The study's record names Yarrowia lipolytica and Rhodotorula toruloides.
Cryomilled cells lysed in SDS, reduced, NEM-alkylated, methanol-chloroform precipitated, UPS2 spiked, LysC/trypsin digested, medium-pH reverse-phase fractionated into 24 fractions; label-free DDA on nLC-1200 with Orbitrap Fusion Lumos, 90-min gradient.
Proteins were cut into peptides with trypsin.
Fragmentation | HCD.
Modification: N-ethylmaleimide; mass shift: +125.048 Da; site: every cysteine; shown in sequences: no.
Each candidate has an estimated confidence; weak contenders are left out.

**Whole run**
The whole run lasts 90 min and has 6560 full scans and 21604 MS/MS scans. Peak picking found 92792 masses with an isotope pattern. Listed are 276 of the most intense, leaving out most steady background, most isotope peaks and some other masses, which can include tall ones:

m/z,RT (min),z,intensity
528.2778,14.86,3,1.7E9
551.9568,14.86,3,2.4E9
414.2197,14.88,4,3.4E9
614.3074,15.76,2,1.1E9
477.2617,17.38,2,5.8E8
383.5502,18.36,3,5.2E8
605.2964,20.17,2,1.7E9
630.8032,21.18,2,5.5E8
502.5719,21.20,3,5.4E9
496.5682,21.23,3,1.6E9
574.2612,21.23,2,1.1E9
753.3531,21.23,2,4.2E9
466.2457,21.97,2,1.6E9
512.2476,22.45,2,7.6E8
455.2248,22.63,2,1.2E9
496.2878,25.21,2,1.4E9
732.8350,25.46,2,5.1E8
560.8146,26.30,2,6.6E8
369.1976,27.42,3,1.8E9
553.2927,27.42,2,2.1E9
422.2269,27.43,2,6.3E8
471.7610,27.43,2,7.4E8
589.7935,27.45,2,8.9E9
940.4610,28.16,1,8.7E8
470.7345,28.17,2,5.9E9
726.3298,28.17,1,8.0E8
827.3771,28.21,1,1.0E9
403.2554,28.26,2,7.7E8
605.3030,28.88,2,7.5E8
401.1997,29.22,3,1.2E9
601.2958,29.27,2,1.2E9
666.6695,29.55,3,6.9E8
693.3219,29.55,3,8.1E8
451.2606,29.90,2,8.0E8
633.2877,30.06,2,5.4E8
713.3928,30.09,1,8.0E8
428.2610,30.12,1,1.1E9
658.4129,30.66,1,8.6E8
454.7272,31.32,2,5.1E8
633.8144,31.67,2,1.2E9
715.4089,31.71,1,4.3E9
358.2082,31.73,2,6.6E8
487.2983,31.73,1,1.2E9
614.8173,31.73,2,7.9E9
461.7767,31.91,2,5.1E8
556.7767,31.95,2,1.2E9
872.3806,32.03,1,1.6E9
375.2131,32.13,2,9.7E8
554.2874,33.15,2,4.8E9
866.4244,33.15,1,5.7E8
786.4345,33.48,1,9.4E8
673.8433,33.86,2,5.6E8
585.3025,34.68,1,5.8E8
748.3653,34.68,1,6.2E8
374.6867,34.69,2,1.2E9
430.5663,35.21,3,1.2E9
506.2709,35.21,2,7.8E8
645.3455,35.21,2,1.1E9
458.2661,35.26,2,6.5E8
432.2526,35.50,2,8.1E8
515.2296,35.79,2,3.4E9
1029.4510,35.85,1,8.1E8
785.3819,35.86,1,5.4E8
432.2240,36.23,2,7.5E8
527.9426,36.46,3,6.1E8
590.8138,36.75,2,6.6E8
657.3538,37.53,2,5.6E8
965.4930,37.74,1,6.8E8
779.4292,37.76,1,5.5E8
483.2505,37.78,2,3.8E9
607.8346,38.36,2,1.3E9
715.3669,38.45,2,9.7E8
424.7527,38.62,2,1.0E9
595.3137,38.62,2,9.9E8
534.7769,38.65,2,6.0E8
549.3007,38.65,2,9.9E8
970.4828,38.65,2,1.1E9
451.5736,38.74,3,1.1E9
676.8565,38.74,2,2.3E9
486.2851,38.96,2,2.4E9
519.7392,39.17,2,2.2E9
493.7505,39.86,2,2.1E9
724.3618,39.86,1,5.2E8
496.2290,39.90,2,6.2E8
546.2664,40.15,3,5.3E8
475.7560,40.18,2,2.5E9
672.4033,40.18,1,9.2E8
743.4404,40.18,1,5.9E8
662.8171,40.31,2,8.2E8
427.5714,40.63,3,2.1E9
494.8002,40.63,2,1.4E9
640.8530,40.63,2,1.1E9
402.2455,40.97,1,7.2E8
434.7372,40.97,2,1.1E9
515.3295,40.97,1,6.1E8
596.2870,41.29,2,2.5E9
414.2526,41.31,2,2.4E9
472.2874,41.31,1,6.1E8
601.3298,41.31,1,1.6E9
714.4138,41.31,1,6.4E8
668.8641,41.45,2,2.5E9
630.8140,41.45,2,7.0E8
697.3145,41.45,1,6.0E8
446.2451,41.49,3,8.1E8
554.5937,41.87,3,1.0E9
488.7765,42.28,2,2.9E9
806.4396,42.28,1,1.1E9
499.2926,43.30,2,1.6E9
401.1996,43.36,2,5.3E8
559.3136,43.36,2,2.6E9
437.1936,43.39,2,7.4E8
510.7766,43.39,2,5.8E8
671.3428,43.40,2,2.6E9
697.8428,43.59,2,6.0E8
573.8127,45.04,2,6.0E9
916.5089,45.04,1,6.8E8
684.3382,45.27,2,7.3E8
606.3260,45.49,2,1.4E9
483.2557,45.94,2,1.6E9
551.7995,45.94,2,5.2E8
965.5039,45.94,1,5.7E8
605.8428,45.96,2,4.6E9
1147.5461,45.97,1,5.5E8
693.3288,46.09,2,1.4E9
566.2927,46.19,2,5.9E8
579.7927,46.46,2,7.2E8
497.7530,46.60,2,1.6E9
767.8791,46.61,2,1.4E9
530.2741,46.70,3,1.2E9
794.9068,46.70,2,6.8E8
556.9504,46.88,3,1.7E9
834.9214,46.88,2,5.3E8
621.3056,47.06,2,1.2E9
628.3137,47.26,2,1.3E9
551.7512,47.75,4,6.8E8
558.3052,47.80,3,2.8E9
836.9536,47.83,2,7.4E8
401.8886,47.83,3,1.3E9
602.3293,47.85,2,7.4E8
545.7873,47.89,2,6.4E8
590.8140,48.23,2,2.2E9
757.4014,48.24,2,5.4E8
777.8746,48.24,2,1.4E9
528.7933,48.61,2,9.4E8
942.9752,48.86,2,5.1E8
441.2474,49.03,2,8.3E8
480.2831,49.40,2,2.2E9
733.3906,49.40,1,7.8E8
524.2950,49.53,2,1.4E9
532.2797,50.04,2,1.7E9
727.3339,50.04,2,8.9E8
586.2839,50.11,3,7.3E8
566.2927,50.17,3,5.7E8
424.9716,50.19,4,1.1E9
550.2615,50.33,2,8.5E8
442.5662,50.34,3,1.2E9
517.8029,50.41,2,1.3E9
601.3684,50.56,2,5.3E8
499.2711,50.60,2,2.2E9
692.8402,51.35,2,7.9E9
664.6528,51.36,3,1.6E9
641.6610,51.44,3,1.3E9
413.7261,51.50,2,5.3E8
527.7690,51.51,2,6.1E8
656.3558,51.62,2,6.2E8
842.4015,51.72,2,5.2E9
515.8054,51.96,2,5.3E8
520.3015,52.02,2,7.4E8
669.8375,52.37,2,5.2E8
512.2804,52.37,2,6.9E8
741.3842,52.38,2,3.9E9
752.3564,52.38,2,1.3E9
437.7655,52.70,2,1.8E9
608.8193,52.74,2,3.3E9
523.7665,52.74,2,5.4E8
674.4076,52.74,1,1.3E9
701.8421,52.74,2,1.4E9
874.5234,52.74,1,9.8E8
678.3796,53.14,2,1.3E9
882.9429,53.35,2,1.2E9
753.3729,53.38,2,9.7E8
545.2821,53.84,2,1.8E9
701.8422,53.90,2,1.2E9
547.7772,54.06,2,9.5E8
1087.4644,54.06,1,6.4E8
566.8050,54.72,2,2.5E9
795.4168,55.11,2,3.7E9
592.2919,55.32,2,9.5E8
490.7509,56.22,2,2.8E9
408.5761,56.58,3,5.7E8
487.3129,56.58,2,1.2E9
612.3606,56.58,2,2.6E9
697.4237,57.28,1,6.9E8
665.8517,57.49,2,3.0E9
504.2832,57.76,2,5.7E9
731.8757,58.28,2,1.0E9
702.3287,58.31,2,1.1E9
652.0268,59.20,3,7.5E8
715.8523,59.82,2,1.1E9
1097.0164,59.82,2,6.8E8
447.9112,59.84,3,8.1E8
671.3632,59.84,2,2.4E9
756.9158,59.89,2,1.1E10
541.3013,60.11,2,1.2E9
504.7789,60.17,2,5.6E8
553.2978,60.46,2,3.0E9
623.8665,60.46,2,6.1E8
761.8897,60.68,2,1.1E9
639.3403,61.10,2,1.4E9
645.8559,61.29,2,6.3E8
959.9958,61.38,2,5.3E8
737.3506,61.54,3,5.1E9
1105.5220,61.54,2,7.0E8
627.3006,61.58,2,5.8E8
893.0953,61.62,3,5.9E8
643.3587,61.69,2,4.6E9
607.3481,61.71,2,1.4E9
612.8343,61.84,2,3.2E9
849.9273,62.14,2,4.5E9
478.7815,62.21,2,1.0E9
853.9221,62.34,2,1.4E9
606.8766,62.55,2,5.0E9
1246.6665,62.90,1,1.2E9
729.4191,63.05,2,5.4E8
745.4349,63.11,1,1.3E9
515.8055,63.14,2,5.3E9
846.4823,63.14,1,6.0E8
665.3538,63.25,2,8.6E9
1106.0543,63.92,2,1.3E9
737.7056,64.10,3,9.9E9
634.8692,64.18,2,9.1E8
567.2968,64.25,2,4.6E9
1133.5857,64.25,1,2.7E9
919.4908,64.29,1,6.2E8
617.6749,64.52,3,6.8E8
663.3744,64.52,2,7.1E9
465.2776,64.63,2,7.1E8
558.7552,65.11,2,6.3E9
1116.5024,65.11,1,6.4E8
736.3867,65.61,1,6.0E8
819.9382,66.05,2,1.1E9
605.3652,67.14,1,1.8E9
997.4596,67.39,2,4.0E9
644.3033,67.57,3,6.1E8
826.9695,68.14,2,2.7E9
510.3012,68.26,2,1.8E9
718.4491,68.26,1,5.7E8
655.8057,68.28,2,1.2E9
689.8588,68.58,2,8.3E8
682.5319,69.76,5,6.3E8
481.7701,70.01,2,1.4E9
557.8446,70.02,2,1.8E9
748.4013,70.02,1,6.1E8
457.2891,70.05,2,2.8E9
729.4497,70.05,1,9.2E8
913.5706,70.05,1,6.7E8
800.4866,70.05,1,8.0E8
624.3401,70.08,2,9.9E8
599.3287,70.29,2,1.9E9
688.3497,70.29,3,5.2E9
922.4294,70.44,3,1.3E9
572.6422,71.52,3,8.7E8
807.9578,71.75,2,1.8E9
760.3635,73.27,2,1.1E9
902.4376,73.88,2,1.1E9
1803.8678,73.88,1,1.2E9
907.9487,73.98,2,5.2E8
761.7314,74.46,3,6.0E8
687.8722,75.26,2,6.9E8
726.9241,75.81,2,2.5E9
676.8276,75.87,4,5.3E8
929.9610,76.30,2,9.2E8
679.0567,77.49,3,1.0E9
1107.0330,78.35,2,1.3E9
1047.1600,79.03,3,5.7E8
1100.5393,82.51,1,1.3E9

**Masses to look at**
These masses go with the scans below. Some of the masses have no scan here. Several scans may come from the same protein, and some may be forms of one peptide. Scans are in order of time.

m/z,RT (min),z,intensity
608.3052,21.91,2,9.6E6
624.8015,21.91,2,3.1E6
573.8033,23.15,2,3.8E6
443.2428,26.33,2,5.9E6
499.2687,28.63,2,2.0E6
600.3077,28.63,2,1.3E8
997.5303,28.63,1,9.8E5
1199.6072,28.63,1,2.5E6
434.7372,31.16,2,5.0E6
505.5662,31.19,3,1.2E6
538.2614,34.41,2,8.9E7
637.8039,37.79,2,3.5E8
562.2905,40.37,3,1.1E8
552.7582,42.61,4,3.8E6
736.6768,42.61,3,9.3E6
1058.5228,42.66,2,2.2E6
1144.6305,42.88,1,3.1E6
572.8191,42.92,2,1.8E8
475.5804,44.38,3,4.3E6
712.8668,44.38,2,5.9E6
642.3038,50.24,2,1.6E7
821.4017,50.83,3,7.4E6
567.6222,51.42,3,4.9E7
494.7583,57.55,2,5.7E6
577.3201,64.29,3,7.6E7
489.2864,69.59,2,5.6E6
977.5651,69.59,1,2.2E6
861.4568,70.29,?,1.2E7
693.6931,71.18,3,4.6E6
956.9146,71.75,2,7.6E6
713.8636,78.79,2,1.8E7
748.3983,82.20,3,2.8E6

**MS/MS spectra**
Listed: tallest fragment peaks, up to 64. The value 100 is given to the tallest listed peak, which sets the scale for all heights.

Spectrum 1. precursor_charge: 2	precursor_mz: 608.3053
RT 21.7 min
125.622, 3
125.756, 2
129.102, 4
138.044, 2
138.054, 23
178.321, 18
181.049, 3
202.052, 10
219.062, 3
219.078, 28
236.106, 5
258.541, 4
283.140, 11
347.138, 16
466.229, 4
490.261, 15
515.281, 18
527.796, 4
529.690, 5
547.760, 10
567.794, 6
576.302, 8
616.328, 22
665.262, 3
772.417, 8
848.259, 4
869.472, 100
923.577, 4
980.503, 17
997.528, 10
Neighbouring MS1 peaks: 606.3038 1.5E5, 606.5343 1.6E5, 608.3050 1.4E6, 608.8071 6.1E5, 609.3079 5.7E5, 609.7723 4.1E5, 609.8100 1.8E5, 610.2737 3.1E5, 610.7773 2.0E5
Marked peaks: 129.102 [y1-H2O]; 219.078 [b2]; 283.140 [b3-CH4SO]; 347.138 [b3]; 490.261 [y10-H2O(2+)]; 515.281 [y5]; 576.302 [prec-CH4SO(2+)]; 616.328 [y6]; 772.417 [y8]; 869.472 [y9]; 980.503 [y10-NH3]; 997.528 [y10]
Match: AM[+15.9949]QPGVTPAEAK
Confidence in the match: very likely
Other candidates: none

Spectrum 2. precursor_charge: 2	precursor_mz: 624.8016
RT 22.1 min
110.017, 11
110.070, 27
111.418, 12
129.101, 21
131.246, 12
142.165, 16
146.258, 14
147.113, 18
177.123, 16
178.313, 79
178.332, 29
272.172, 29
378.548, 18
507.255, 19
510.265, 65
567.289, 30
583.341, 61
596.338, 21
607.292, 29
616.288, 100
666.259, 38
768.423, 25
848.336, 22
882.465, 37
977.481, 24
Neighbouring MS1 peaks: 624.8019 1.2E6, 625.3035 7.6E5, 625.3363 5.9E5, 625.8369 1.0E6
Marked peaks: 110.070 [imm(H)]; 129.101 [y1-H2O]; 147.113 [y1]; 510.265 [y9(2+)]; 567.289 [y10(2+)]; 583.341 [y5]; 616.288 [prec-NH3(2+)]; 666.259 [b6]; 768.423 [y7]; 882.465 [y8]
Match: DNHNNAPPELK
Confidence in the match: near certain
Other candidates: none

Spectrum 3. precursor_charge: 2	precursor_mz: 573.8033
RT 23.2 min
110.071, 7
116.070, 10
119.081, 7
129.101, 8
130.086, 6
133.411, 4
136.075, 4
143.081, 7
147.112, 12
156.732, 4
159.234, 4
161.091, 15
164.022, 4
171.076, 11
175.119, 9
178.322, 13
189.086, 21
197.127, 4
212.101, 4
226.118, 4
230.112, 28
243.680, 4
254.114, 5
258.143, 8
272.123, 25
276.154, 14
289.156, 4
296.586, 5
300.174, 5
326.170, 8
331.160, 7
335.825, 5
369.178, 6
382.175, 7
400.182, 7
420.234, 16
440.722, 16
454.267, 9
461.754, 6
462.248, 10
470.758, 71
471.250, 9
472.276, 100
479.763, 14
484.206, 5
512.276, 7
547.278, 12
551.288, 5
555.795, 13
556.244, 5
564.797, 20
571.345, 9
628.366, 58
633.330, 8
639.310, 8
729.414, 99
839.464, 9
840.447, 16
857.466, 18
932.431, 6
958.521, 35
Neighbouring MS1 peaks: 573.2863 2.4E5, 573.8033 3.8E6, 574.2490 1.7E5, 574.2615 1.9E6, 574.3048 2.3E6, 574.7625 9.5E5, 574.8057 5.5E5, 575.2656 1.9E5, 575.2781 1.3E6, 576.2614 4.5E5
Marked peaks: 129.101 [y1-H2O]; 130.086 [y1-NH3]; 147.112 [y1]; 161.091 [a2]; 171.076 [b2-H2O]; 189.086 [b2]; 197.127 [int VP]; 212.101 [int TQ-H2O]; 230.112 [int TQ]; 258.143 [y2-H2O]; 272.123 [b3-H2O]; 276.154 [y2]; 326.170 [int PVE]; 331.160 [int TTQ]; 400.182 [b4-H2O]; 420.234 [y8-H2O(2+)]; 454.267 [y4-H2O]; 470.758 [y9-H2O(2+)]; 471.250 [y9-NH3(2+)]; 472.276 [y4]; 479.763 [y9(2+)]; 564.797 [prec-H2O(2+)]; 571.345 [y5]; 628.366 [y6]; 729.414 [y7]; 839.464 [y8-H2O]; 840.447 [y8-NH3]; 857.466 [y8]; 958.521 [y9]
Match: STTQTGVPVEK
Confidence in the match: near certain
Other candidates: none

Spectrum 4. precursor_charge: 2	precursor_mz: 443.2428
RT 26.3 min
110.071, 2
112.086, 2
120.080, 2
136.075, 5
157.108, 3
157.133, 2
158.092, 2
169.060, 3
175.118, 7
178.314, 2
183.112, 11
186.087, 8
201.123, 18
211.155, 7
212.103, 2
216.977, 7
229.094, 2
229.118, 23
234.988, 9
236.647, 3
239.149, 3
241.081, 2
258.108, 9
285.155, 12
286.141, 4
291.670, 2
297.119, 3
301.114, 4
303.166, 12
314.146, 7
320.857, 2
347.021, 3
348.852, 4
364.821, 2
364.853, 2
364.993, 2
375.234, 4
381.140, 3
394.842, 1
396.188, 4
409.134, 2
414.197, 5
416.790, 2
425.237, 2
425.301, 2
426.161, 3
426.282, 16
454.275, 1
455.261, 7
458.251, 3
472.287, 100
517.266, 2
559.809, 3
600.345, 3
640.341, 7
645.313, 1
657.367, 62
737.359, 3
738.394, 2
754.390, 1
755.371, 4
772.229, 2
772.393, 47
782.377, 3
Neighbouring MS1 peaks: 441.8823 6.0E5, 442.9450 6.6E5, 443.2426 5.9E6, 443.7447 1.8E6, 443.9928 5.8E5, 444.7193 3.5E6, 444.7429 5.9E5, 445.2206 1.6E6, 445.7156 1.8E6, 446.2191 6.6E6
Marked peaks: 112.086 [imm(R-NH3)]; 157.108 [y1-H2O]; 158.092 [y1-NH3]; 175.118 [y1]; 186.087 [int GQ]; 201.123 [a2]; 229.118 [b2]; 236.647 [y4(2+)]; 286.141 [b3]; 291.670 [y5-H2O(2+)]; 301.114 [int DGQ]; 375.234 [y3]; 396.188 [b4-H2O]; 414.197 [b4]; 454.275 [y4-H2O]; 455.261 [y4-NH3]; 472.287 [y4]; 600.345 [y5]; 640.341 [y6-NH3]; 657.367 [y6]; 754.390 [y7-H2O]; 755.371 [y7-NH3]; 772.393 [y7]
Match: LDGQPSIR
Confidence in the match: near certain
Other candidates: none

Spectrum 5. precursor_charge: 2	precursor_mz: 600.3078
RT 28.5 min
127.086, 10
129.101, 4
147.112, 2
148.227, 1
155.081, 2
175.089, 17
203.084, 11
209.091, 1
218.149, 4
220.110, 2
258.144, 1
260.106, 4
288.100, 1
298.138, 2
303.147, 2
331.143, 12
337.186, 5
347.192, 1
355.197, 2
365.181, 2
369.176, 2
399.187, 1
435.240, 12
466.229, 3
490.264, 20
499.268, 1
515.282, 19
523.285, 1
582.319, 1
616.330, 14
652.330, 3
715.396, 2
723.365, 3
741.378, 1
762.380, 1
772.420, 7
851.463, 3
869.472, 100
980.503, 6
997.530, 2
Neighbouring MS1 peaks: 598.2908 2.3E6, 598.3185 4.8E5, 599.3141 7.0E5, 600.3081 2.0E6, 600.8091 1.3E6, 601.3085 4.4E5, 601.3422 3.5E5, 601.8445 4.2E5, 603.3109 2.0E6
Against scan 1, the neutral mass is about 15.99 Da lighter. Shared peaks include that scan's y5, y6, y8, y9 and y10. Shifted by that mass: that scan's b2 to 203.084, b3 to 331.143.
Marked peaks: 127.086 [int PG-CO]; 129.101 [y1-H2O]; 147.112 [y1]; 155.081 [int PG]; 175.089 [a2]; 203.084 [b2]; 218.149 [y2]; 258.144 [int GVT]; 260.106 [int MQ]; 298.138 [int PAE]; 303.147 [a3]; 331.143 [b3]; 347.192 [y3]; 355.197 [int PGVT]; 369.176 [int PAEA]; 399.187 [int TPAE]; 435.240 [y9(2+)]; 490.264 [y10-H2O(2+)]; 499.268 [y10(2+)]; 515.282 [y5]; 523.285 [int PGVTPA]; 616.330 [y6]; 715.396 [y7]; 772.420 [y8]; 851.463 [y9-H2O]; 869.472 [y9]; 980.503 [y10-NH3]; 997.530 [y10]
Match: AMQPGVTPAEAK
Confidence in the match: near certain
Other candidates: none

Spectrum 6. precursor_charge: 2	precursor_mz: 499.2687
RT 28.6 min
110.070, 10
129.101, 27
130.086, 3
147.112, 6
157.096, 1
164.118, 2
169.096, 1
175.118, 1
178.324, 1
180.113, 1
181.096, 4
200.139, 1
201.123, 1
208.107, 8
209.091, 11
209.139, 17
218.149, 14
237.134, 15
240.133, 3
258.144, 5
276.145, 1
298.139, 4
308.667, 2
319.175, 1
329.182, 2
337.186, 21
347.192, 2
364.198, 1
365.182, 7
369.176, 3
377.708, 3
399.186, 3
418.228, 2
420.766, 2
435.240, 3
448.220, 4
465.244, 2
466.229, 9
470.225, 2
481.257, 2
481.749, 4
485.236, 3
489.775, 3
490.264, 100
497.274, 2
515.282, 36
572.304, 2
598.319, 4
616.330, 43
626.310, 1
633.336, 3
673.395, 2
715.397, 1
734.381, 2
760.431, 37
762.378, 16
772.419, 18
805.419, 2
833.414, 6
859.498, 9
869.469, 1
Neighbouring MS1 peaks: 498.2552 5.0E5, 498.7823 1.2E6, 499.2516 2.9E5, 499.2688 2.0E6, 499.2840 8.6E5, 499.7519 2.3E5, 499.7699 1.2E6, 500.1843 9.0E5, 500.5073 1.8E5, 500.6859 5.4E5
Relative to scan 5, the neutral mass is about 202.08 Da lighter. The two peak together, so the shorter may have broken off the longer in the ion source. Recurring here: that scan's y2, y3, y5, y6, y7, y8, y9 and y9(2+).
Marked peaks: 129.101 [y1-H2O]; 130.086 [y1-NH3]; 147.112 [y1]; 157.096 [int GV]; 169.096 [int PA]; 200.139 [y2-H2O]; 201.123 [y2-NH3]; 208.107 [b2-H2O]; 209.091 [b2-NH3]; 218.149 [y2]; 258.144 [y5(2+)]; 298.139 [int PAE]; 308.667 [y6(2+)]; 329.182 [y3-H2O]; 347.192 [y3]; 364.198 [b4-H2O]; 365.182 [b4-NH3]; 369.176 [int PAEA]; 377.708 [y8-H2O(2+)]; 399.186 [int TPAE]; 418.228 [y4]; 435.240 [y9(2+)]; 465.244 [b5-H2O]; 466.229 [b5-NH3]; 490.264 [prec-H2O(2+)]; 497.274 [y5-H2O]; 515.282 [y5]; 598.319 [y6-H2O]; 616.330 [y6]; 633.336 [b7-H2O]; 715.397 [y7]; 762.378 [b8-H2O]; 772.419 [y8]; 833.414 [b9-H2O]; 869.469 [y9]
Match: QPGVTPAEAK
Confidence in the match: near certain
Other candidates: none

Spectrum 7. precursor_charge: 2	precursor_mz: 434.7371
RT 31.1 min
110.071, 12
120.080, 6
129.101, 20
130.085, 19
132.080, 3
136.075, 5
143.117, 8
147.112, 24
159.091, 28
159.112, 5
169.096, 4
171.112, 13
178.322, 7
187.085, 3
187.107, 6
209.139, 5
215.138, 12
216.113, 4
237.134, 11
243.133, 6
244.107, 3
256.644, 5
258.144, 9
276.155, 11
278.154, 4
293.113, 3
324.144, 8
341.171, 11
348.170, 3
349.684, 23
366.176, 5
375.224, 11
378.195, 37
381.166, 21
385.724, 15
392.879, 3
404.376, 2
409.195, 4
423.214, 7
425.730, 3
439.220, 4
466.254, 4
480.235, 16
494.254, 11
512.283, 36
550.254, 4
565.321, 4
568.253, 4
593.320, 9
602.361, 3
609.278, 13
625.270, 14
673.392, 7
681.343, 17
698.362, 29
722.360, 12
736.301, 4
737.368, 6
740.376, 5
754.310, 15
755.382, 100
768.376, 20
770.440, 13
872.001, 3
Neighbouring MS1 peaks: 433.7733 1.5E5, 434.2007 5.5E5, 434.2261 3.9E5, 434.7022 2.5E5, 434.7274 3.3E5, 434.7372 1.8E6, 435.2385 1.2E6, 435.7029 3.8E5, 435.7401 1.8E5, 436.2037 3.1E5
Marked peaks: 110.071 [imm(H)]; 129.101 [y1-H2O]; 130.085 [y1-NH3]; 143.117 [a2]; 147.112 [y1]; 159.091 [imm(W)]; 171.112 [b2]; 209.139 [int HV-CO]; 216.113 [int GW-CO]; 237.134 [int HV]; 244.107 [int GW]; 256.644 [y4(2+)]; 258.144 [y2-H2O]; 276.155 [y2]; 324.144 [int WH]; 341.171 [y5-NH3(2+)]; 349.684 [y5(2+)]; 366.176 [int HVE]; 375.224 [y3]; 378.195 [y6(2+)]; 381.166 [int GWH]; 423.214 [int WHV]; 425.730 [prec-H2O(2+)]; 466.254 [a4]; 480.235 [int GWHV]; 494.254 [b4]; 512.283 [y4]; 565.321 [a5]; 593.320 [b5]; 698.362 [y5]; 722.360 [b6]; 737.368 [y6-H2O]; 755.382 [y6]
Match: LGWHVEK
Confidence in the match: near certain
Other candidates: none

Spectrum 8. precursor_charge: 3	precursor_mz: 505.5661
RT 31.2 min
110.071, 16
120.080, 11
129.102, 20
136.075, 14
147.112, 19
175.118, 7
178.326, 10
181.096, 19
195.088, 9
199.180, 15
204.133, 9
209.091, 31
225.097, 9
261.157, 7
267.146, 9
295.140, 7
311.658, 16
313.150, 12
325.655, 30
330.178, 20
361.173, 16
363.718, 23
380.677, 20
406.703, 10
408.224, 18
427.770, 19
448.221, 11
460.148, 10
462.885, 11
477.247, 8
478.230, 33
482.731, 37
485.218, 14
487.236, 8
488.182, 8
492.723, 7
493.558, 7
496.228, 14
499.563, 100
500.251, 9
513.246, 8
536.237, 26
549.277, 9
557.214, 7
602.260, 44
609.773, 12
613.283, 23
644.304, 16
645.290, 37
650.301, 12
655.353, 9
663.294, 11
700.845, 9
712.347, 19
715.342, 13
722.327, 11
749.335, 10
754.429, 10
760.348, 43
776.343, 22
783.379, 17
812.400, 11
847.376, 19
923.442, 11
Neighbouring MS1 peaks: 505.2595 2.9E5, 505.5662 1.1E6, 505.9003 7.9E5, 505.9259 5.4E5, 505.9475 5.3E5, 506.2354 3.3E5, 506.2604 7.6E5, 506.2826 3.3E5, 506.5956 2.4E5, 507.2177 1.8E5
Marked peaks: 110.071 [imm(H)]; 120.080 [imm(F)]; 136.075 [imm(Y)]; 175.118 [y1]; 209.091 [b2-NH3]; 325.655 [b6-H2O(2+)]; 361.173 [b7-H2O(2+)]; 485.218 [y3]; 492.723 [y7(2+)]; 499.563 [prec-H2O(3+)]; 513.246 [b5-H2O]; 536.237 [y8(2+)]; 549.277 [y4-CH4SO]; 609.773 [y9(2+)]; 613.283 [y4]; 645.290 [y10(2+)]; 650.301 [b6-H2O]; 712.347 [y5-CH4SO]; 722.327 [b7-NH3]; 776.343 [y5]; 783.379 [y6-CH4SO]; 847.376 [y6]
Match: QPAFSHAYQYM[+15.9949]R
Confidence in the match: near certain
Other candidates: none
Probably mixed in: LLYHQVPSEQDGK, 3+, precursor 505.26. Ions: 147.112 [y1]; 204.133 [y2]; 655.353 [b5]; 663.294 [y6]; 754.429 [b6]; 760.348 [y7]

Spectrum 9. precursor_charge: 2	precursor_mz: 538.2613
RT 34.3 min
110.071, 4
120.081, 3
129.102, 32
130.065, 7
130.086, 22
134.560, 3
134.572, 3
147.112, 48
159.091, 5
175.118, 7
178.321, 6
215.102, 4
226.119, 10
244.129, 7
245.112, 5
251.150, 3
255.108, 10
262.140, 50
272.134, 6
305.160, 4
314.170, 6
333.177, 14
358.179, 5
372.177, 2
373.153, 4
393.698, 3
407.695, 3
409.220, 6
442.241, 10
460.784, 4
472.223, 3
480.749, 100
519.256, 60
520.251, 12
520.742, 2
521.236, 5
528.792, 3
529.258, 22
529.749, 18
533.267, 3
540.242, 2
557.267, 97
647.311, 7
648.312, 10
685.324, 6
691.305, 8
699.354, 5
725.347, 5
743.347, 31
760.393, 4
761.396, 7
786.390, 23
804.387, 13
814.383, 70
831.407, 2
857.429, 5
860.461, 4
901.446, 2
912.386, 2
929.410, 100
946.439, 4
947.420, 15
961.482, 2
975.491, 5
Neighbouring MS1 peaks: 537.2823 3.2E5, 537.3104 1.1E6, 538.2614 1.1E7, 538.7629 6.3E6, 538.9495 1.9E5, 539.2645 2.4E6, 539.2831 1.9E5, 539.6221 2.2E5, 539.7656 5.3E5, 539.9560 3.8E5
Marked peaks: 129.102 [y1-H2O]; 130.086 [y1-NH3]; 147.112 [y1]; 159.091 [imm(W)]; 244.129 [y2-H2O]; 245.112 [y2-NH3]; 255.108 [b2-NH3]; 262.140 [y2]; 272.134 [b2]; 333.177 [y3]; 372.177 [b6(2+)]; 373.153 [int DWA]; 407.695 [b7(2+)]; 442.241 [b4]; 480.749 [y8(2+)]; 519.256 [y4]; 529.258 [prec-H2O(2+)]; 529.749 [prec-NH3(2+)]; 540.242 [b5-NH3]; 557.267 [b5]; 691.305 [y6]; 743.347 [b6]; 786.390 [a7]; 804.387 [y7]; 814.383 [b7]; 912.386 [b8-NH3]; 929.410 [b8]
Match: DRLGDWADK
Confidence in the match: near certain
Other candidates: none

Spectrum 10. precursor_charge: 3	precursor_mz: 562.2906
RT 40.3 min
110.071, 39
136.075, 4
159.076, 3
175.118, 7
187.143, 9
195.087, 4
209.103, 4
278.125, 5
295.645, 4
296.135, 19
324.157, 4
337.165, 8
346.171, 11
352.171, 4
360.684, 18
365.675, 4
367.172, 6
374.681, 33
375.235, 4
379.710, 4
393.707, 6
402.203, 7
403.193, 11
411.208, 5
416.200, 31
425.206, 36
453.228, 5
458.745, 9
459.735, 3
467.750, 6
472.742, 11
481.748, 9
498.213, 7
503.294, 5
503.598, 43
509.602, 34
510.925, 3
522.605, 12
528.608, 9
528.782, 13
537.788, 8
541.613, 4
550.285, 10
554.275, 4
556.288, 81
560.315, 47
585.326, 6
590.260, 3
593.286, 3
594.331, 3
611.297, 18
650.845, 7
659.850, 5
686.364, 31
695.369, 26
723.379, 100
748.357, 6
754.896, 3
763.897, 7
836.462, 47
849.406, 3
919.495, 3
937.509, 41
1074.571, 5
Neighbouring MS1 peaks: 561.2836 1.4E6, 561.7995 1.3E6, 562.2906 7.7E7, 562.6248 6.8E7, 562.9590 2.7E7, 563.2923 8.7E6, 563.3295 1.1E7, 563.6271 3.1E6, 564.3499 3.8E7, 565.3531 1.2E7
Marked peaks: 110.071 [imm(H)]; 136.075 [imm(Y)]; 159.076 [b2]; 175.118 [y1]; 195.087 [int GH]; 209.103 [int HA]; 278.125 [b3-H2O]; 296.135 [b3]; 365.675 [b7-H2O(2+)]; 367.172 [b4]; 374.681 [b7(2+)]; 375.235 [y3]; 416.200 [b8-H2O(2+)]; 425.206 [b8(2+)]; 453.228 [int HAML]; 472.742 [b9-H2O(2+)]; 481.748 [b9(2+)]; 498.213 [b5]; 503.294 [y4]; 509.602 [y13(3+)]; 528.608 [y14(3+)]; 528.782 [y9-H2O(2+)]; 537.788 [y9(2+)]; 554.275 [b10-H2O(2+)]; 556.288 [prec-H2O(3+)]; 560.315 [y5]; 585.326 [y10-H2O(2+)]; 593.286 [b6-H2O]; 594.331 [y10(2+)]; 611.297 [b6]; 650.845 [y11-H2O(2+)]; 659.850 [y11(2+)]; 686.364 [y12-H2O(2+)]; 695.369 [y12(2+)]; 723.379 [y6]; 748.357 [b7]; 754.896 [y13-H2O(2+)]; 763.897 [y13(2+)]; 836.462 [y7]; 849.406 [b8]; 919.495 [y8-H2O]; 937.509 [y8]; 1074.571 [y9]
Match: TGHAMLHTLYGQSLR
Confidence in the match: near certain
Other candidates: none

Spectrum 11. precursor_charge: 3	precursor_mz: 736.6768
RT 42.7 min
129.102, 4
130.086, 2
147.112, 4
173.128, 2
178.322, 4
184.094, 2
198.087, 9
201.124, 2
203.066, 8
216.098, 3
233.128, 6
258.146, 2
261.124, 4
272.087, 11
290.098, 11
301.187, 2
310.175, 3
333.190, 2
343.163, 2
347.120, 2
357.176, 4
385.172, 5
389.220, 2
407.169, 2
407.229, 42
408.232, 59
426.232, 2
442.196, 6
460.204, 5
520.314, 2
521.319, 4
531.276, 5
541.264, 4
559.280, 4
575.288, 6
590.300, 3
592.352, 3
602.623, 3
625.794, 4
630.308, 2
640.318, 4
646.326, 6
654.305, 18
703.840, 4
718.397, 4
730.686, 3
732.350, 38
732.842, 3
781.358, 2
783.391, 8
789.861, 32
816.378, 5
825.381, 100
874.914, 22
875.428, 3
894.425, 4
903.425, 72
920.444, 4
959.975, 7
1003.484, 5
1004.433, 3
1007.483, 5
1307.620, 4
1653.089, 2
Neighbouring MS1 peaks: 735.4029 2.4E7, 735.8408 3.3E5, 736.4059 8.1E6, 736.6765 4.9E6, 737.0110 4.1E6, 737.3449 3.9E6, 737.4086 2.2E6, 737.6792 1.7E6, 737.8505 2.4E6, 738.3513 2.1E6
Marked peaks: 173.128 [int SL-CO]; 201.124 [int SL]; 203.066 [b2]; 258.146 [int SLG]; 272.087 [b3-H2O]; 290.098 [b3]; 333.190 [y3]; 343.163 [int GVAD]; 385.172 [b4-H2O]; 442.196 [b5-H2O]; 460.204 [b5]; 531.276 [a6]; 541.264 [b6-H2O]; 559.280 [b6]; 575.288 [y6]; 625.794 [y12(2+)]; 630.308 [b7]; 640.318 [y20(3+)]; 646.326 [y7]; 654.305 [y13(2+)]; 703.840 [y14(2+)]; 732.350 [y15(2+)]; 781.358 [y16-NH3(2+)]; 783.391 [y8]; 789.861 [y16(2+)]; 816.378 [y17-H2O(2+)]; 825.381 [y17(2+)]; 874.914 [y18(2+)]; 894.425 [y19-H2O(2+)]; 903.425 [y19(2+)]; 920.444 [y9]; 959.975 [y20(2+)]; 1003.484 [y21(2+)]; 1007.483 [y10]
Match: SDSLGVADGVGGWSHHAGANSAR
Confidence in the match: near certain
Other candidates: none

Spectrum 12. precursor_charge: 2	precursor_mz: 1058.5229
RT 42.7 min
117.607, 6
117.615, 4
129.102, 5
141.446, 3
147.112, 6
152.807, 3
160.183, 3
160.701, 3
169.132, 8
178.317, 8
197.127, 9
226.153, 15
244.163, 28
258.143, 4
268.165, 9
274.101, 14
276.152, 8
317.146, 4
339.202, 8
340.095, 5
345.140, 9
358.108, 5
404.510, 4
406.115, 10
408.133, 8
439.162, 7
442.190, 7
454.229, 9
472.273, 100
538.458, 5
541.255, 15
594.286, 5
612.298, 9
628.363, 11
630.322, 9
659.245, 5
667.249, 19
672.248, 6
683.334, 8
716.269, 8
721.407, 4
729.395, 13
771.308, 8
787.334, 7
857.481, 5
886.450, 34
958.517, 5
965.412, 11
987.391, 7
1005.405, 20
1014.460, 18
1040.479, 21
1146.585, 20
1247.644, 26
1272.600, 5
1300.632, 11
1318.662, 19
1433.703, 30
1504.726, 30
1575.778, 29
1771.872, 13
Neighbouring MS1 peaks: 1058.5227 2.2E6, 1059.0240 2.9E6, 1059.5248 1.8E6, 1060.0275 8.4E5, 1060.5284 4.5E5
Compared with scan 3, the neutral mass is about 969.44 Da heavier. The peaks in common include that scan's y1, y2, y4, y6, y8 and y9.
Marked peaks: 129.102 [y1-H2O]; 147.112 [y1]; 169.132 [int PV-CO]; 197.127 [int PV]; 258.143 [y2-H2O]; 268.165 [int APV]; 274.101 [b3]; 276.152 [y2]; 339.202 [int APVA]; 345.140 [b4]; 442.190 [b5]; 454.229 [int PVAAD]; 472.273 [y4]; 541.255 [b6]; 594.286 [b7-H2O]; 612.298 [b7]; 628.363 [y6]; 683.334 [b8]; 729.395 [y7]; 857.481 [y8]; 886.450 [y18(2+)]; 958.517 [y9]; 1146.585 [y11]; 1247.644 [y12]; 1318.662 [y13]; 1433.703 [y14]; 1504.726 [y15]; 1575.778 [y16]; 1771.872 [y18]
Match: ASDAPVAADATSTTQTGVPVEK
Confidence in the match: near certain
Other candidates: none

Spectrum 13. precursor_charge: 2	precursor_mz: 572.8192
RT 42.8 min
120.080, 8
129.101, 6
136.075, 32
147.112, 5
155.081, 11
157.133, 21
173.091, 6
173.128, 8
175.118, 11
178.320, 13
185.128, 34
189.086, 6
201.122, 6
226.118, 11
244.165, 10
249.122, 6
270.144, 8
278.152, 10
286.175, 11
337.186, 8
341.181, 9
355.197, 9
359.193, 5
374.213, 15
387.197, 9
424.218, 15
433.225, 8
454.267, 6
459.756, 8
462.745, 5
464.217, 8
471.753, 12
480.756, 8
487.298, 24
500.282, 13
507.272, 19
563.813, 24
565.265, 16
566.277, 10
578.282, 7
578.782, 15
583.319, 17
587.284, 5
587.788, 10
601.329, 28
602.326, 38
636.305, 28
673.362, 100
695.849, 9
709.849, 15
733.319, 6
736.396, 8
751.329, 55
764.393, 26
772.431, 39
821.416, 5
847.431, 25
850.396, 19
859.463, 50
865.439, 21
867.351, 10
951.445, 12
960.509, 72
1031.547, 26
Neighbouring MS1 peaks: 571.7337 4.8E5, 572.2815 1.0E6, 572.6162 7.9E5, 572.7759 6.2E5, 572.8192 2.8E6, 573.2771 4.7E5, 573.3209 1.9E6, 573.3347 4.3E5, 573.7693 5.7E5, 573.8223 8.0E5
Marked peaks: 155.081 [int AT-H2O]; 157.133 [a2]; 173.091 [int AT]; 175.118 [y1]; 185.128 [b2]; 189.086 [int TS]; 286.175 [b3]; 337.186 [y6(2+)]; 355.197 [b4-H2O]; 359.193 [int ATSV]; 374.213 [y3]; 454.267 [b5-H2O]; 471.753 [y9-H2O(2+)]; 480.756 [y9(2+)]; 487.298 [y4]; 507.272 [y10-H2O(2+)]; 563.813 [prec-H2O(2+)]; 602.326 [y5]; 673.362 [y6]; 772.431 [y7]; 859.463 [y8]; 960.509 [y9]; 1031.547 [y10]
Match: IATSVADIAQR
Confidence in the match: very likely
Other candidates: LATSVADIAQR (long shot)
These differ only by I and L, which have the same mass.

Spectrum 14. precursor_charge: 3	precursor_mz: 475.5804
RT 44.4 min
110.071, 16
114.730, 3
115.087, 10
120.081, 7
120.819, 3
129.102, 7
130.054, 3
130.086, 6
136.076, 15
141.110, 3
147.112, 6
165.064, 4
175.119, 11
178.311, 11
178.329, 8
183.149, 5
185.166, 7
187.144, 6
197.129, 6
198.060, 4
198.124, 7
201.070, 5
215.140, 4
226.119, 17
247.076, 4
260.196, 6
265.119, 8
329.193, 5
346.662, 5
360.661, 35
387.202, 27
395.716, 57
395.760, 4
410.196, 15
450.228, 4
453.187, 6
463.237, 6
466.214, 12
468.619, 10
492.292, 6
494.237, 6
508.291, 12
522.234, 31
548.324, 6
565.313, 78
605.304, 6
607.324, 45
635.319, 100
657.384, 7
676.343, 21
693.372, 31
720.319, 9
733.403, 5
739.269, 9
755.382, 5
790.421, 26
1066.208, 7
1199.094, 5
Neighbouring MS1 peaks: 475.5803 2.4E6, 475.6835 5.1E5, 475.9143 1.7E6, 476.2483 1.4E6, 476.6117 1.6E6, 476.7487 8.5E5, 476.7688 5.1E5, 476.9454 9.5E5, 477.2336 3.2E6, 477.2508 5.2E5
Marked peaks: 136.076 [imm(Y)]; 175.119 [y1]; 198.124 [int PQ-CO]; 226.119 [int PQ]; 387.202 [y7-NH3(2+)]; 395.716 [y7(2+)]; 450.228 [b8-H2O(2+)]; 494.237 [a4]; 508.291 [y4]; 522.234 [b4]; 565.313 [y5]; 607.324 [a5]; 635.319 [b5]; 676.343 [y6-NH3]; 693.372 [y6]; 790.421 [y7]
Match: DRYSIPQGGLYR
Confidence in the match: very likely
Other candidates: none

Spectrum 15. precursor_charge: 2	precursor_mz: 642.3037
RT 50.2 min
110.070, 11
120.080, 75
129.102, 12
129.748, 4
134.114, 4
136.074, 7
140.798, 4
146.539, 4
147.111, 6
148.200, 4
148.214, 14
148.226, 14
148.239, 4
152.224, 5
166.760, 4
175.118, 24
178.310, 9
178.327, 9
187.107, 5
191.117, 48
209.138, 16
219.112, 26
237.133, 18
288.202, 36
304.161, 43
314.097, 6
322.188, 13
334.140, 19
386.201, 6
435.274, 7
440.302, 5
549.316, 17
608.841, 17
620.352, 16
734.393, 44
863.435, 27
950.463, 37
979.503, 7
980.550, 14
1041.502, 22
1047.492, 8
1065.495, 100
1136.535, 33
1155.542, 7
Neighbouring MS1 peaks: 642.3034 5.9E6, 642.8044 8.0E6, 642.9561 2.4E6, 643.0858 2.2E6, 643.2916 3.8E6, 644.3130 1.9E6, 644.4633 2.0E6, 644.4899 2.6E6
Marked peaks: 120.080 [imm(F)]; 175.118 [y1]; 191.117 [a2]; 219.112 [b2]; 322.188 [y2]; 334.140 [b3]; 435.274 [y3]; 549.316 [y4]; 620.352 [y5]; 734.393 [y6]; 863.435 [y7]; 950.463 [y8]; 1047.492 [y9-H2O]; 1065.495 [y9]; 1136.535 [y10]
Match: FAN[+0.9840]SENANLFR
Confidence in the match: near certain
Other candidates: none

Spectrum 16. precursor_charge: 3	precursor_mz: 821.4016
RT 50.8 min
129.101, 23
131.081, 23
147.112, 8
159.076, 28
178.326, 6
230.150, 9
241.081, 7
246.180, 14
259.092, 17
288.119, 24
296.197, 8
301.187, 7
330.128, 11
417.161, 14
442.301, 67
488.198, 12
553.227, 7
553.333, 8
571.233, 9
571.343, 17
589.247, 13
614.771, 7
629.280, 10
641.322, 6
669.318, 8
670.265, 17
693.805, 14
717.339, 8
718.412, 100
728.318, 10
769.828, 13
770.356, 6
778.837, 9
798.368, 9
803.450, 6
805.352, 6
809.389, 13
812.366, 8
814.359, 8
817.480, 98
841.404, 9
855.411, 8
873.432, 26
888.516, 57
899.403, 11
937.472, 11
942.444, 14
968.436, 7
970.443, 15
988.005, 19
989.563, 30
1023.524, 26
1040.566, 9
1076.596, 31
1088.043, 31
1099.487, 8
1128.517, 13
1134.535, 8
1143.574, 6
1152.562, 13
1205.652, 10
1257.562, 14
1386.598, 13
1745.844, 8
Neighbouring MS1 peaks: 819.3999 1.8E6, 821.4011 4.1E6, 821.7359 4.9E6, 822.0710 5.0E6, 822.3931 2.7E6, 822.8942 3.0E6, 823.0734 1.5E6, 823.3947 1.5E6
Marked peaks: 129.101 [y1-H2O]; 131.081 [a2]; 147.112 [y1]; 159.076 [b2]; 230.150 [int TK]; 241.081 [int EE-H2O]; 246.180 [y2]; 259.092 [int EE]; 288.119 [b3]; 296.197 [int PVV]; 301.187 [int ATK]; 330.128 [int AEE]; 417.161 [b4]; 442.301 [y4]; 488.198 [b5]; 553.333 [y5-H2O]; 571.233 [b6-H2O]; 571.343 [y5]; 589.247 [b6]; 629.280 [b12(2+)]; 670.265 [int PQGEEE]; 693.805 [b13(2+)]; 717.339 [b7]; 718.412 [y6]; 728.318 [b14-H2O(2+)]; 778.837 [b15-H2O(2+)]; 814.359 [b16-H2O(2+)]; 817.480 [y7]; 873.432 [y16(2+)]; 888.516 [y8]; 937.472 [y17(2+)]; 942.444 [b9]; 988.005 [y18(2+)]; 989.563 [y9]; 1023.524 [y19(2+)]; 1076.596 [y10]; 1088.043 [y20(2+)]; 1128.517 [b11]; 1152.562 [y21(2+)]; 1205.652 [y11]; 1257.562 [b12]; 1386.598 [b13]; 1745.844 [y16]
Match: SAEEATKPQGEEESTAVFEPVVK
Confidence in the match: near certain
Other candidates: none

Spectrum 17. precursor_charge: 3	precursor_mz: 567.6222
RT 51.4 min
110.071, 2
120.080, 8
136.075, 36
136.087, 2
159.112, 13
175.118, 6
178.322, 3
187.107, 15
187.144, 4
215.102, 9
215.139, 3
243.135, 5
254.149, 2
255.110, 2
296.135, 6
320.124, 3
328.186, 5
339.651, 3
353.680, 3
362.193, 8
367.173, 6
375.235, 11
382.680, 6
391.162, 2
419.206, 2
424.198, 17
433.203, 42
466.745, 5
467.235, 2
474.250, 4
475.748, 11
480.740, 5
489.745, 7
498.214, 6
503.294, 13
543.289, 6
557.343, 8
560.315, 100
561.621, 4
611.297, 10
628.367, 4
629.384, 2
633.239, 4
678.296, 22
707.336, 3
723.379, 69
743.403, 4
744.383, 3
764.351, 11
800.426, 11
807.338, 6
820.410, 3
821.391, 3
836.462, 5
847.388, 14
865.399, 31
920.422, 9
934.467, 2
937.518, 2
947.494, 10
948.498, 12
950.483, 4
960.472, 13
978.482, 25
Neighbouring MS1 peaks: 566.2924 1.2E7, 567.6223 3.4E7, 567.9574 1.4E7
Relative to scan 10, this peptide measures about 15.99 Da heavier. Recurring here: scan 10's b4, y1, y3, y4, y5, y6, y7 and y8. Moved by the same mass, divided by the ion's charge: that scan's b7 to 764.351, b7(2+) to 382.680, b8 to 865.399, b8(2+) to 433.203, b9(2+) to 489.745.
Marked peaks: 110.071 [imm(H)]; 136.075 [imm(Y)]; 175.118 [y1]; 187.144 [int TL-CO]; 215.139 [int TL]; 296.135 [b3]; 353.680 [y6-NH3(2+)]; 362.193 [y6(2+)]; 367.173 [b4]; 375.235 [y3]; 382.680 [b7(2+)]; 424.198 [b8-H2O(2+)]; 433.203 [b8(2+)]; 480.740 [b9-H2O(2+)]; 489.745 [b9(2+)]; 503.294 [y4]; 543.289 [y5-NH3]; 560.315 [y5]; 561.621 [prec-H2O(3+)]; 707.336 [b13(2+)]; 723.379 [y6]; 764.351 [b7]; 836.462 [y7]; 847.388 [b8-H2O]; 865.399 [b8]; 937.518 [y8]; 950.483 [a9]; 960.472 [b9-H2O]; 978.482 [b9]
Match: TGHAM[+15.9949]LHTLYGQSLR
Confidence in the match: very likely
Other candidates: none

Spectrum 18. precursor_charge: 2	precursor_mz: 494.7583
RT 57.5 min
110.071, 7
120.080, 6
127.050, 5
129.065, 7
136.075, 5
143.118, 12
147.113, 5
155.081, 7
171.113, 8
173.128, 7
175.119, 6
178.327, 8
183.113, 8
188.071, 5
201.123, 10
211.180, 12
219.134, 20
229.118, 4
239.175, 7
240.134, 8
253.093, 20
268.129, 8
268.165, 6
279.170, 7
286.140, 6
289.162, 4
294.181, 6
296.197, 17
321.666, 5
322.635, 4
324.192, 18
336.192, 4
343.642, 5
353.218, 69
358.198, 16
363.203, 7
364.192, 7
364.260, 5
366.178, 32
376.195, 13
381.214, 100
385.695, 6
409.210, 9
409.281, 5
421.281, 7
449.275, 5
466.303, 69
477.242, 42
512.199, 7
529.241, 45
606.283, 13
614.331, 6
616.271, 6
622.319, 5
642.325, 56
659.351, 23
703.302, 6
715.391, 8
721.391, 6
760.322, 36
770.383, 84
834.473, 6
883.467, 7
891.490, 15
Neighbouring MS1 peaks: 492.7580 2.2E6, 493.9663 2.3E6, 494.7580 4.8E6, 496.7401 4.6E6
Marked peaks: 110.071 [imm(H)]; 136.075 [imm(Y)]; 201.123 [y2-H2O]; 219.134 [y2]; 253.093 [b2]; 321.666 [b5(2+)]; 366.178 [b3]; 385.695 [b6(2+)]; 529.241 [b4]; 614.331 [a5]; 642.325 [b5]; 770.383 [b6]; 883.467 [b7]
Match: DHIYLQLS
Confidence in the match: near certain
Other candidates: none

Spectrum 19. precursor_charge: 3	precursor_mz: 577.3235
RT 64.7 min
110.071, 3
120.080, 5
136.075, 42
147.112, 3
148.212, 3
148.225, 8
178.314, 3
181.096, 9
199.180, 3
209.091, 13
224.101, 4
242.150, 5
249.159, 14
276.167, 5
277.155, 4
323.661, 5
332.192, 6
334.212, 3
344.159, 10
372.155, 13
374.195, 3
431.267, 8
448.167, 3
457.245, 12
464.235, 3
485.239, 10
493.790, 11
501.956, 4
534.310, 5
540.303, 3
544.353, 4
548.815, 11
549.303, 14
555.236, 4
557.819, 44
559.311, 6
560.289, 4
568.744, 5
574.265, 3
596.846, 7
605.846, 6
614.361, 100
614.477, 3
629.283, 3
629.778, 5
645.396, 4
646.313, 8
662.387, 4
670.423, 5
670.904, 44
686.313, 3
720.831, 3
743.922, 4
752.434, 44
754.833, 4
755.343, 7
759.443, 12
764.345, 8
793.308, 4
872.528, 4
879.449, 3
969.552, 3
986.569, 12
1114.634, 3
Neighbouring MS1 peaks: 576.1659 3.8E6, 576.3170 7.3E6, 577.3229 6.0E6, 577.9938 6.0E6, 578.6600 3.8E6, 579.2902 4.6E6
Marked peaks: 136.075 [imm(Y)]; 147.112 [y1]; 209.091 [b2-H2O]; 242.150 [int LQ]; 249.159 [int YL-CO]; 277.155 [int YL]; 372.155 [b3-H2O]; 431.267 [y3]; 485.239 [b4-H2O]; 493.790 [y8(2+)]; 501.956 [y12(3+)]; 534.310 [y13(3+)]; 544.353 [y4]; 548.815 [y9-H2O(2+)]; 549.303 [y9-NH3(2+)]; 557.819 [y9(2+)]; 605.846 [y10-NH3(2+)]; 614.361 [y10(2+)]; 645.396 [y5]; 662.387 [y11-NH3(2+)]; 670.904 [y11(2+)]; 743.922 [y12-NH3(2+)]; 752.434 [y12(2+)]; 759.443 [y6]; 872.528 [y7]; 969.552 [y8-NH3]; 986.569 [y8]; 1114.634 [y9]
Match: EPYLLQNLNTLRQK
Confidence in the match: near certain
Other candidates: none

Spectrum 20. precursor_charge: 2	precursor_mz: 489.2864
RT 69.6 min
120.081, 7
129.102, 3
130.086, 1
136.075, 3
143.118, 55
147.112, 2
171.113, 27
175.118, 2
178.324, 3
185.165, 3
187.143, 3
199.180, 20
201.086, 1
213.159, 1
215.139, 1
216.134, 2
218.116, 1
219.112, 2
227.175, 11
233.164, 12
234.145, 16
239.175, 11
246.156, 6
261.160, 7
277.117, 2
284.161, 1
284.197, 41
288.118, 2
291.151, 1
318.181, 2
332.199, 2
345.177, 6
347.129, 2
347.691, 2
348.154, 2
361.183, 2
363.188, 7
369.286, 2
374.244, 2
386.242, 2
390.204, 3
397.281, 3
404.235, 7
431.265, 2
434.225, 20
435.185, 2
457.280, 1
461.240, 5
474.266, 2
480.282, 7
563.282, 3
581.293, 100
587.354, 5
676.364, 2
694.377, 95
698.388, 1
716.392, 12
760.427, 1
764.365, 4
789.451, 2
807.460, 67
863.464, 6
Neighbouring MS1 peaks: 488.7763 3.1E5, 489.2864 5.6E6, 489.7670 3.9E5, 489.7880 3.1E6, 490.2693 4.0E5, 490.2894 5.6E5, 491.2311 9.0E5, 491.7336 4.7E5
Marked peaks: 120.081 [imm(F)]; 129.102 [y1-H2O]; 130.086 [y1-NH3]; 143.118 [a2]; 147.112 [y1]; 171.113 [b2]; 199.180 [int LL-CO]; 201.086 [int AE]; 216.134 [y2-H2O]; 219.112 [int FA]; 227.175 [int LL]; 233.164 [int LF-CO]; 234.145 [y2]; 261.160 [int LF]; 284.197 [b3]; 288.118 [int AES]; 291.151 [y5(2+)]; 332.199 [int LFA]; 345.177 [y3-H2O]; 347.691 [y6(2+)]; 348.154 [int FAE]; 363.188 [y3]; 369.286 [a4]; 374.244 [int LLF]; 397.281 [b4]; 404.235 [y7(2+)]; 434.225 [y4]; 435.185 [int FAES]; 461.240 [int LFAE]; 480.282 [prec-H2O(2+)]; 563.282 [y5-H2O]; 581.293 [y5]; 676.364 [y6-H2O]; 694.377 [y6]; 789.451 [y7-H2O]; 807.460 [y7]
Match: GLLLFAESK
Confidence in the match: near certain
Other candidates: none

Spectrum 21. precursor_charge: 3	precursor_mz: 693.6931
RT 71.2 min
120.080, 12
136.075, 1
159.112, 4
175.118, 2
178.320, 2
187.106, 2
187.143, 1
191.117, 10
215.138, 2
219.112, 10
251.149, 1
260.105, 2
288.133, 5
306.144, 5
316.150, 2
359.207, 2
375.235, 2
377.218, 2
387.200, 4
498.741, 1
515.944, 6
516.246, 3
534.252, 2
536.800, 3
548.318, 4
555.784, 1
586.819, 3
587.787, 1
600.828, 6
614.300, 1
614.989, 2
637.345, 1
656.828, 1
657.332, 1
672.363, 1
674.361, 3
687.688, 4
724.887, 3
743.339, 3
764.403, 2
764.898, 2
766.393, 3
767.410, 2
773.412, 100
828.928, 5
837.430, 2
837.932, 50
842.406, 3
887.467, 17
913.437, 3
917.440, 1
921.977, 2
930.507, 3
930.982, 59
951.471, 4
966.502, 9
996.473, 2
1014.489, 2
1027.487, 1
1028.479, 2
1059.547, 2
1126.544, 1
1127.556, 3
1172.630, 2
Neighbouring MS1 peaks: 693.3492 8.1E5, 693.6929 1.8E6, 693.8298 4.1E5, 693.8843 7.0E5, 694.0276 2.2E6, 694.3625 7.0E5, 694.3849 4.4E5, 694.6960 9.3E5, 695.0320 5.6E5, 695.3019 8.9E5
Marked peaks: 120.080 [imm(F)]; 159.112 [int SV-CO]; 175.118 [y1]; 187.106 [int SV]; 191.117 [a2]; 219.112 [b2]; 288.133 [b3-H2O]; 306.144 [b3]; 316.150 [int SVE]; 375.235 [y3]; 387.200 [b4-H2O]; 516.246 [b5-H2O]; 534.252 [b5]; 536.800 [y9(2+)]; 600.828 [y11(2+)]; 672.363 [y6]; 674.361 [y12(2+)]; 687.688 [prec-H2O(3+)]; 724.887 [y13(2+)]; 764.403 [y14-H2O(2+)]; 764.898 [y14-NH3(2+)]; 773.412 [y14(2+)]; 828.928 [y15-H2O(2+)]; 837.932 [y15(2+)]; 887.467 [y16(2+)]; 921.977 [y17-H2O(2+)]; 930.982 [y17(2+)]; 966.502 [y18(2+)]
Match: FASVEPTFGAPFRAPEISR
Confidence in the match: near certain
Other candidates: none

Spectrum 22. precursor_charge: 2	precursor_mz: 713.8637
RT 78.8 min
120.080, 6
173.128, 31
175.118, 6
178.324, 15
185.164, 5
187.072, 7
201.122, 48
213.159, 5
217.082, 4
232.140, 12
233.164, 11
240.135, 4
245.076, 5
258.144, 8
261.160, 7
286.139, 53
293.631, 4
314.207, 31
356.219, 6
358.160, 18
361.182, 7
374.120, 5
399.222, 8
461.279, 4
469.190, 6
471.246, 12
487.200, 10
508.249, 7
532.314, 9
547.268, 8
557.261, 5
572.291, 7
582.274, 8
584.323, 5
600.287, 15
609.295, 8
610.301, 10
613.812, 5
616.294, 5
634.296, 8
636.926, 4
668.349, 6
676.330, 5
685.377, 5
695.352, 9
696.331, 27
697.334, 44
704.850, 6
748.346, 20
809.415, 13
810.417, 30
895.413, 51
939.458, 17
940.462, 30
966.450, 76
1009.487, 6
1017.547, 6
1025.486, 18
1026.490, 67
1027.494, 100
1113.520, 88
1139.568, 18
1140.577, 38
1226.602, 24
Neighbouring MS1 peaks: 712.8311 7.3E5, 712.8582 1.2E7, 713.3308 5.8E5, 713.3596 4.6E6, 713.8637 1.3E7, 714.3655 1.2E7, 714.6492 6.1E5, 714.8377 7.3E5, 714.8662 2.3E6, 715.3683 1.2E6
Marked peaks: 120.080 [imm(F)]; 173.128 [a2]; 201.122 [b2]; 286.139 [int GDI]; 314.207 [b3]; 461.279 [b4]; 532.314 [b5]; 547.268 [y5]; 557.261 [y10(2+)]; 613.812 [y11(2+)]; 616.294 [y6-H2O]; 634.296 [y6]; 704.850 [prec-H2O(2+)]; 748.346 [y7]; 895.413 [y8]; 966.450 [y9]; 1113.520 [y10]; 1226.602 [y11]
Match: SLLFAFNSGDIDK
Confidence in the match: near certain
Other candidates: none

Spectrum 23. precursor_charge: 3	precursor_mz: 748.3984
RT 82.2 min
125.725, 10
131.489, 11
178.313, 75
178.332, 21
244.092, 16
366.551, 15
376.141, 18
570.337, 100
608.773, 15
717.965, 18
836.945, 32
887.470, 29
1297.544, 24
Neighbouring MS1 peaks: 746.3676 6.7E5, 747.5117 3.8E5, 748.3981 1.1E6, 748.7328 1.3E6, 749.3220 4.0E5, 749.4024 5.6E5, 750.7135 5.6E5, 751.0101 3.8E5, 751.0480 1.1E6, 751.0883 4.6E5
Marked peaks: 244.092 [b2]; 570.337 [y10(2+)]; 836.945 [y15(2+)]; 887.470 [y16(2+)]
Match: QDLLTSFPSDPPSAFVPLRR
Confidence in the match: toss-up
Other candidates: none

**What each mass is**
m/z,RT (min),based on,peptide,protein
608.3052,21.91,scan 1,AM[+15.9949]QPGVTPAEAK,DNA-directed RNA polymerase (A0A0K3CPA8)
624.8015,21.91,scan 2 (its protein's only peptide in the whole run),DNHNNAPPELK,Translocation protein SEC62 (A0A061BCL0) (rests on one peptide)
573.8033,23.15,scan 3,STTQTGVPVEK,BY PROTMAP: gi|472587195|gb|EMS24694.1| ran-specific GTPase-activating protein [Rhodosporidium toruloides NP11] gi|647394618|emb|CDR35850.1| RHTO0S01e08548g1_1 [Rhodosporidium toruloides] (A0A0K3C708)
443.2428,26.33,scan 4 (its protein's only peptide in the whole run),LDGQPSIR,RRM domain-containing protein (A0A0K3C8T3) (rests on one peptide)
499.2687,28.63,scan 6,QPGVTPAEAK,DNA-directed RNA polymerase (A0A0K3CPA8)
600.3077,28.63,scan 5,AMQPGVTPAEAK,DNA-directed RNA polymerase (A0A0K3CPA8)
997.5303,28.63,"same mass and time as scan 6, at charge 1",QPGVTPAEAK,DNA-directed RNA polymerase (A0A0K3CPA8)
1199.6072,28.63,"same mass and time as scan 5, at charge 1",AMQPGVTPAEAK,DNA-directed RNA polymerase (A0A0K3CPA8)
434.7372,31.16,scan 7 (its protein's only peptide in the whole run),LGWHVEK,Peptide hydrolase (A0A061BJ78) (rests on one peptide)
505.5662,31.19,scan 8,QPAFSHAYQYM[+15.9949]R,DNA-directed RNA polymerase (A0A0K3CPA8)
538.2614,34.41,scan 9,DRLGDWADK,BY PROTMAP: gi|472582869|gb|EMS20540.1| 26S proteasome regulatory subunit N9 [Rhodosporidium toruloides NP11] gi|647402130|emb|CDR48438.1| RHTO0S17e03620g1_1 [Rhodosporidium toruloides] (A0A0K3CPD0)
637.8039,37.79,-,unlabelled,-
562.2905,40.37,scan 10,TGHAMLHTLYGQSLR,"Succinate dehydrogenase [ubiquinone] flavoprotein subunit, mitochondrial (A0A2T0A2W7)"
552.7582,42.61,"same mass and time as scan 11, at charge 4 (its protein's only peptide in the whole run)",SDSLGVADGVGGWSHHAGANSAR,Protein phosphatase (A0A2T0A3E9) (rests on one peptide)
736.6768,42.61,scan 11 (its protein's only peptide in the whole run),SDSLGVADGVGGWSHHAGANSAR,Protein phosphatase (A0A2T0A3E9) (rests on one peptide)
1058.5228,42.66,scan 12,ASDAPVAADATSTTQTGVPVEK,BY PROTMAP: gi|472587195|gb|EMS24694.1| ran-specific GTPase-activating protein [Rhodosporidium toruloides NP11] gi|647394618|emb|CDR35850.1| RHTO0S01e08548g1_1 [Rhodosporidium toruloides] (A0A0K3C708)
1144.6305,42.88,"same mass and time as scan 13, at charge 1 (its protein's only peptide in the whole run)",IATSVADIAQR,Uncharacterized protein (A0A2T0A5A1) (rests on one peptide)
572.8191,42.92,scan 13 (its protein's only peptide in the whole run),IATSVADIAQR,Uncharacterized protein (A0A2T0A5A1) (rests on one peptide)
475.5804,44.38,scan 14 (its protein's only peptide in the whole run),DRYSIPQGGLYR,3-oxo-5-alpha-steroid 4-dehydrogenase 1 (A0A511KPD7) (rests on one peptide)
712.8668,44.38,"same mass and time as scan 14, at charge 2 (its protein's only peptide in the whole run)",DRYSIPQGGLYR,3-oxo-5-alpha-steroid 4-dehydrogenase 1 (A0A511KPD7) (rests on one peptide)
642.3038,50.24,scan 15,FAN[+0.9840]SENANLFR,BY PROTMAP: gi|472587195|gb|EMS24694.1| ran-specific GTPase-activating protein [Rhodosporidium toruloides NP11] gi|647394618|emb|CDR35850.1| RHTO0S01e08548g1_1 [Rhodosporidium toruloides] (A0A0K3C708)
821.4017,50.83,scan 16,SAEEATKPQGEEESTAVFEPVVK,BY PROTMAP: gi|472587195|gb|EMS24694.1| ran-specific GTPase-activating protein [Rhodosporidium toruloides NP11] gi|647394618|emb|CDR35850.1| RHTO0S01e08548g1_1 [Rhodosporidium toruloides] (A0A0K3C708)
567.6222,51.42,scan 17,TGHAM[+15.9949]LHTLYGQSLR,"Succinate dehydrogenase [ubiquinone] flavoprotein subunit, mitochondrial (A0A2T0A2W7)"
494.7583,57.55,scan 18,DHIYLQLS,"Succinate dehydrogenase [ubiquinone] flavoprotein subunit, mitochondrial (A0A2T0A2W7)"
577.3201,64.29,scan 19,EPYLLQNLNTLRQK,BY PROTMAP: gi|472582869|gb|EMS20540.1| 26S proteasome regulatory subunit N9 [Rhodosporidium toruloides NP11] gi|647402130|emb|CDR48438.1| RHTO0S17e03620g1_1 [Rhodosporidium toruloides] (A0A0K3CPD0)
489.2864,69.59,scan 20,GLLLFAESK,DNA-directed RNA polymerase (A0A0K3CPA8)
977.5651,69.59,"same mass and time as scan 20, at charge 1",GLLLFAESK,DNA-directed RNA polymerase (A0A0K3CPA8)
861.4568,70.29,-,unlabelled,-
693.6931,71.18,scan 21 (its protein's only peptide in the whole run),FASVEPTFGAPFRAPEISR,Uncharacterized protein (A0A2T0AFX5) (rests on one peptide)
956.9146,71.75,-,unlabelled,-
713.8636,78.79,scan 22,SLLFAFNSGDIDK,BY PROTMAP: gi|472582869|gb|EMS20540.1| 26S proteasome regulatory subunit N9 [Rhodosporidium toruloides NP11] gi|647402130|emb|CDR48438.1| RHTO0S17e03620g1_1 [Rhodosporidium toruloides] (A0A0K3CPD0)
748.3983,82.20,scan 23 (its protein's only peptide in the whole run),QDLLTSFPSDPPSAFVPLRR (uncertain),"WD40-repeat-containing domain protein (A0A2T0ACB2), if the peptide is right (rests on one peptide)"

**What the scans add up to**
- Scans 1, 5, 6, 8 and 20: 4 peptides of DNA-directed RNA polymerase (FGENESH: predicted gene_13.228, A0A0K3CPA8). These scans cover residues 154-165, 588-599 and 807-815 of its 1343 residues.
- Scans 3, 12, 15 and 16: 4 peptides of BY PROTMAP: gi|472587195|gb|EMS24694.1| ran-specific GTPase-activating protein [Rhodosporidium toruloides NP11] gi|647394618|emb|CDR35850.1| RHTO0S01e08548g1_1 [Rhodosporidium toruloides] (FGENESH: predicted gene_2.494, A0A0K3C708). These scans cover residues 2-24, 133-143 and 168-189 of its 257 residues.
- Scans 9, 19 and 22: 3 peptides of BY PROTMAP: gi|472582869|gb|EMS20540.1| 26S proteasome regulatory subunit N9 [Rhodosporidium toruloides NP11] gi|647402130|emb|CDR48438.1| RHTO0S17e03620g1_1 [Rhodosporidium toruloides] (FGENESH: predicted gene_13.1, A0A0K3CPD0). These scans cover residues 247-259, 270-283 and 364-372 of its 389 residues.
- Scans 10, 17 and 18: 2 peptides of Succinate dehydrogenase [ubiquinone] flavoprotein subunit, mitochondrial (AAT19DRAFT_16281, A0A2T0A2W7). These scans cover residues 185-199 and 351-358 of its 717 residues.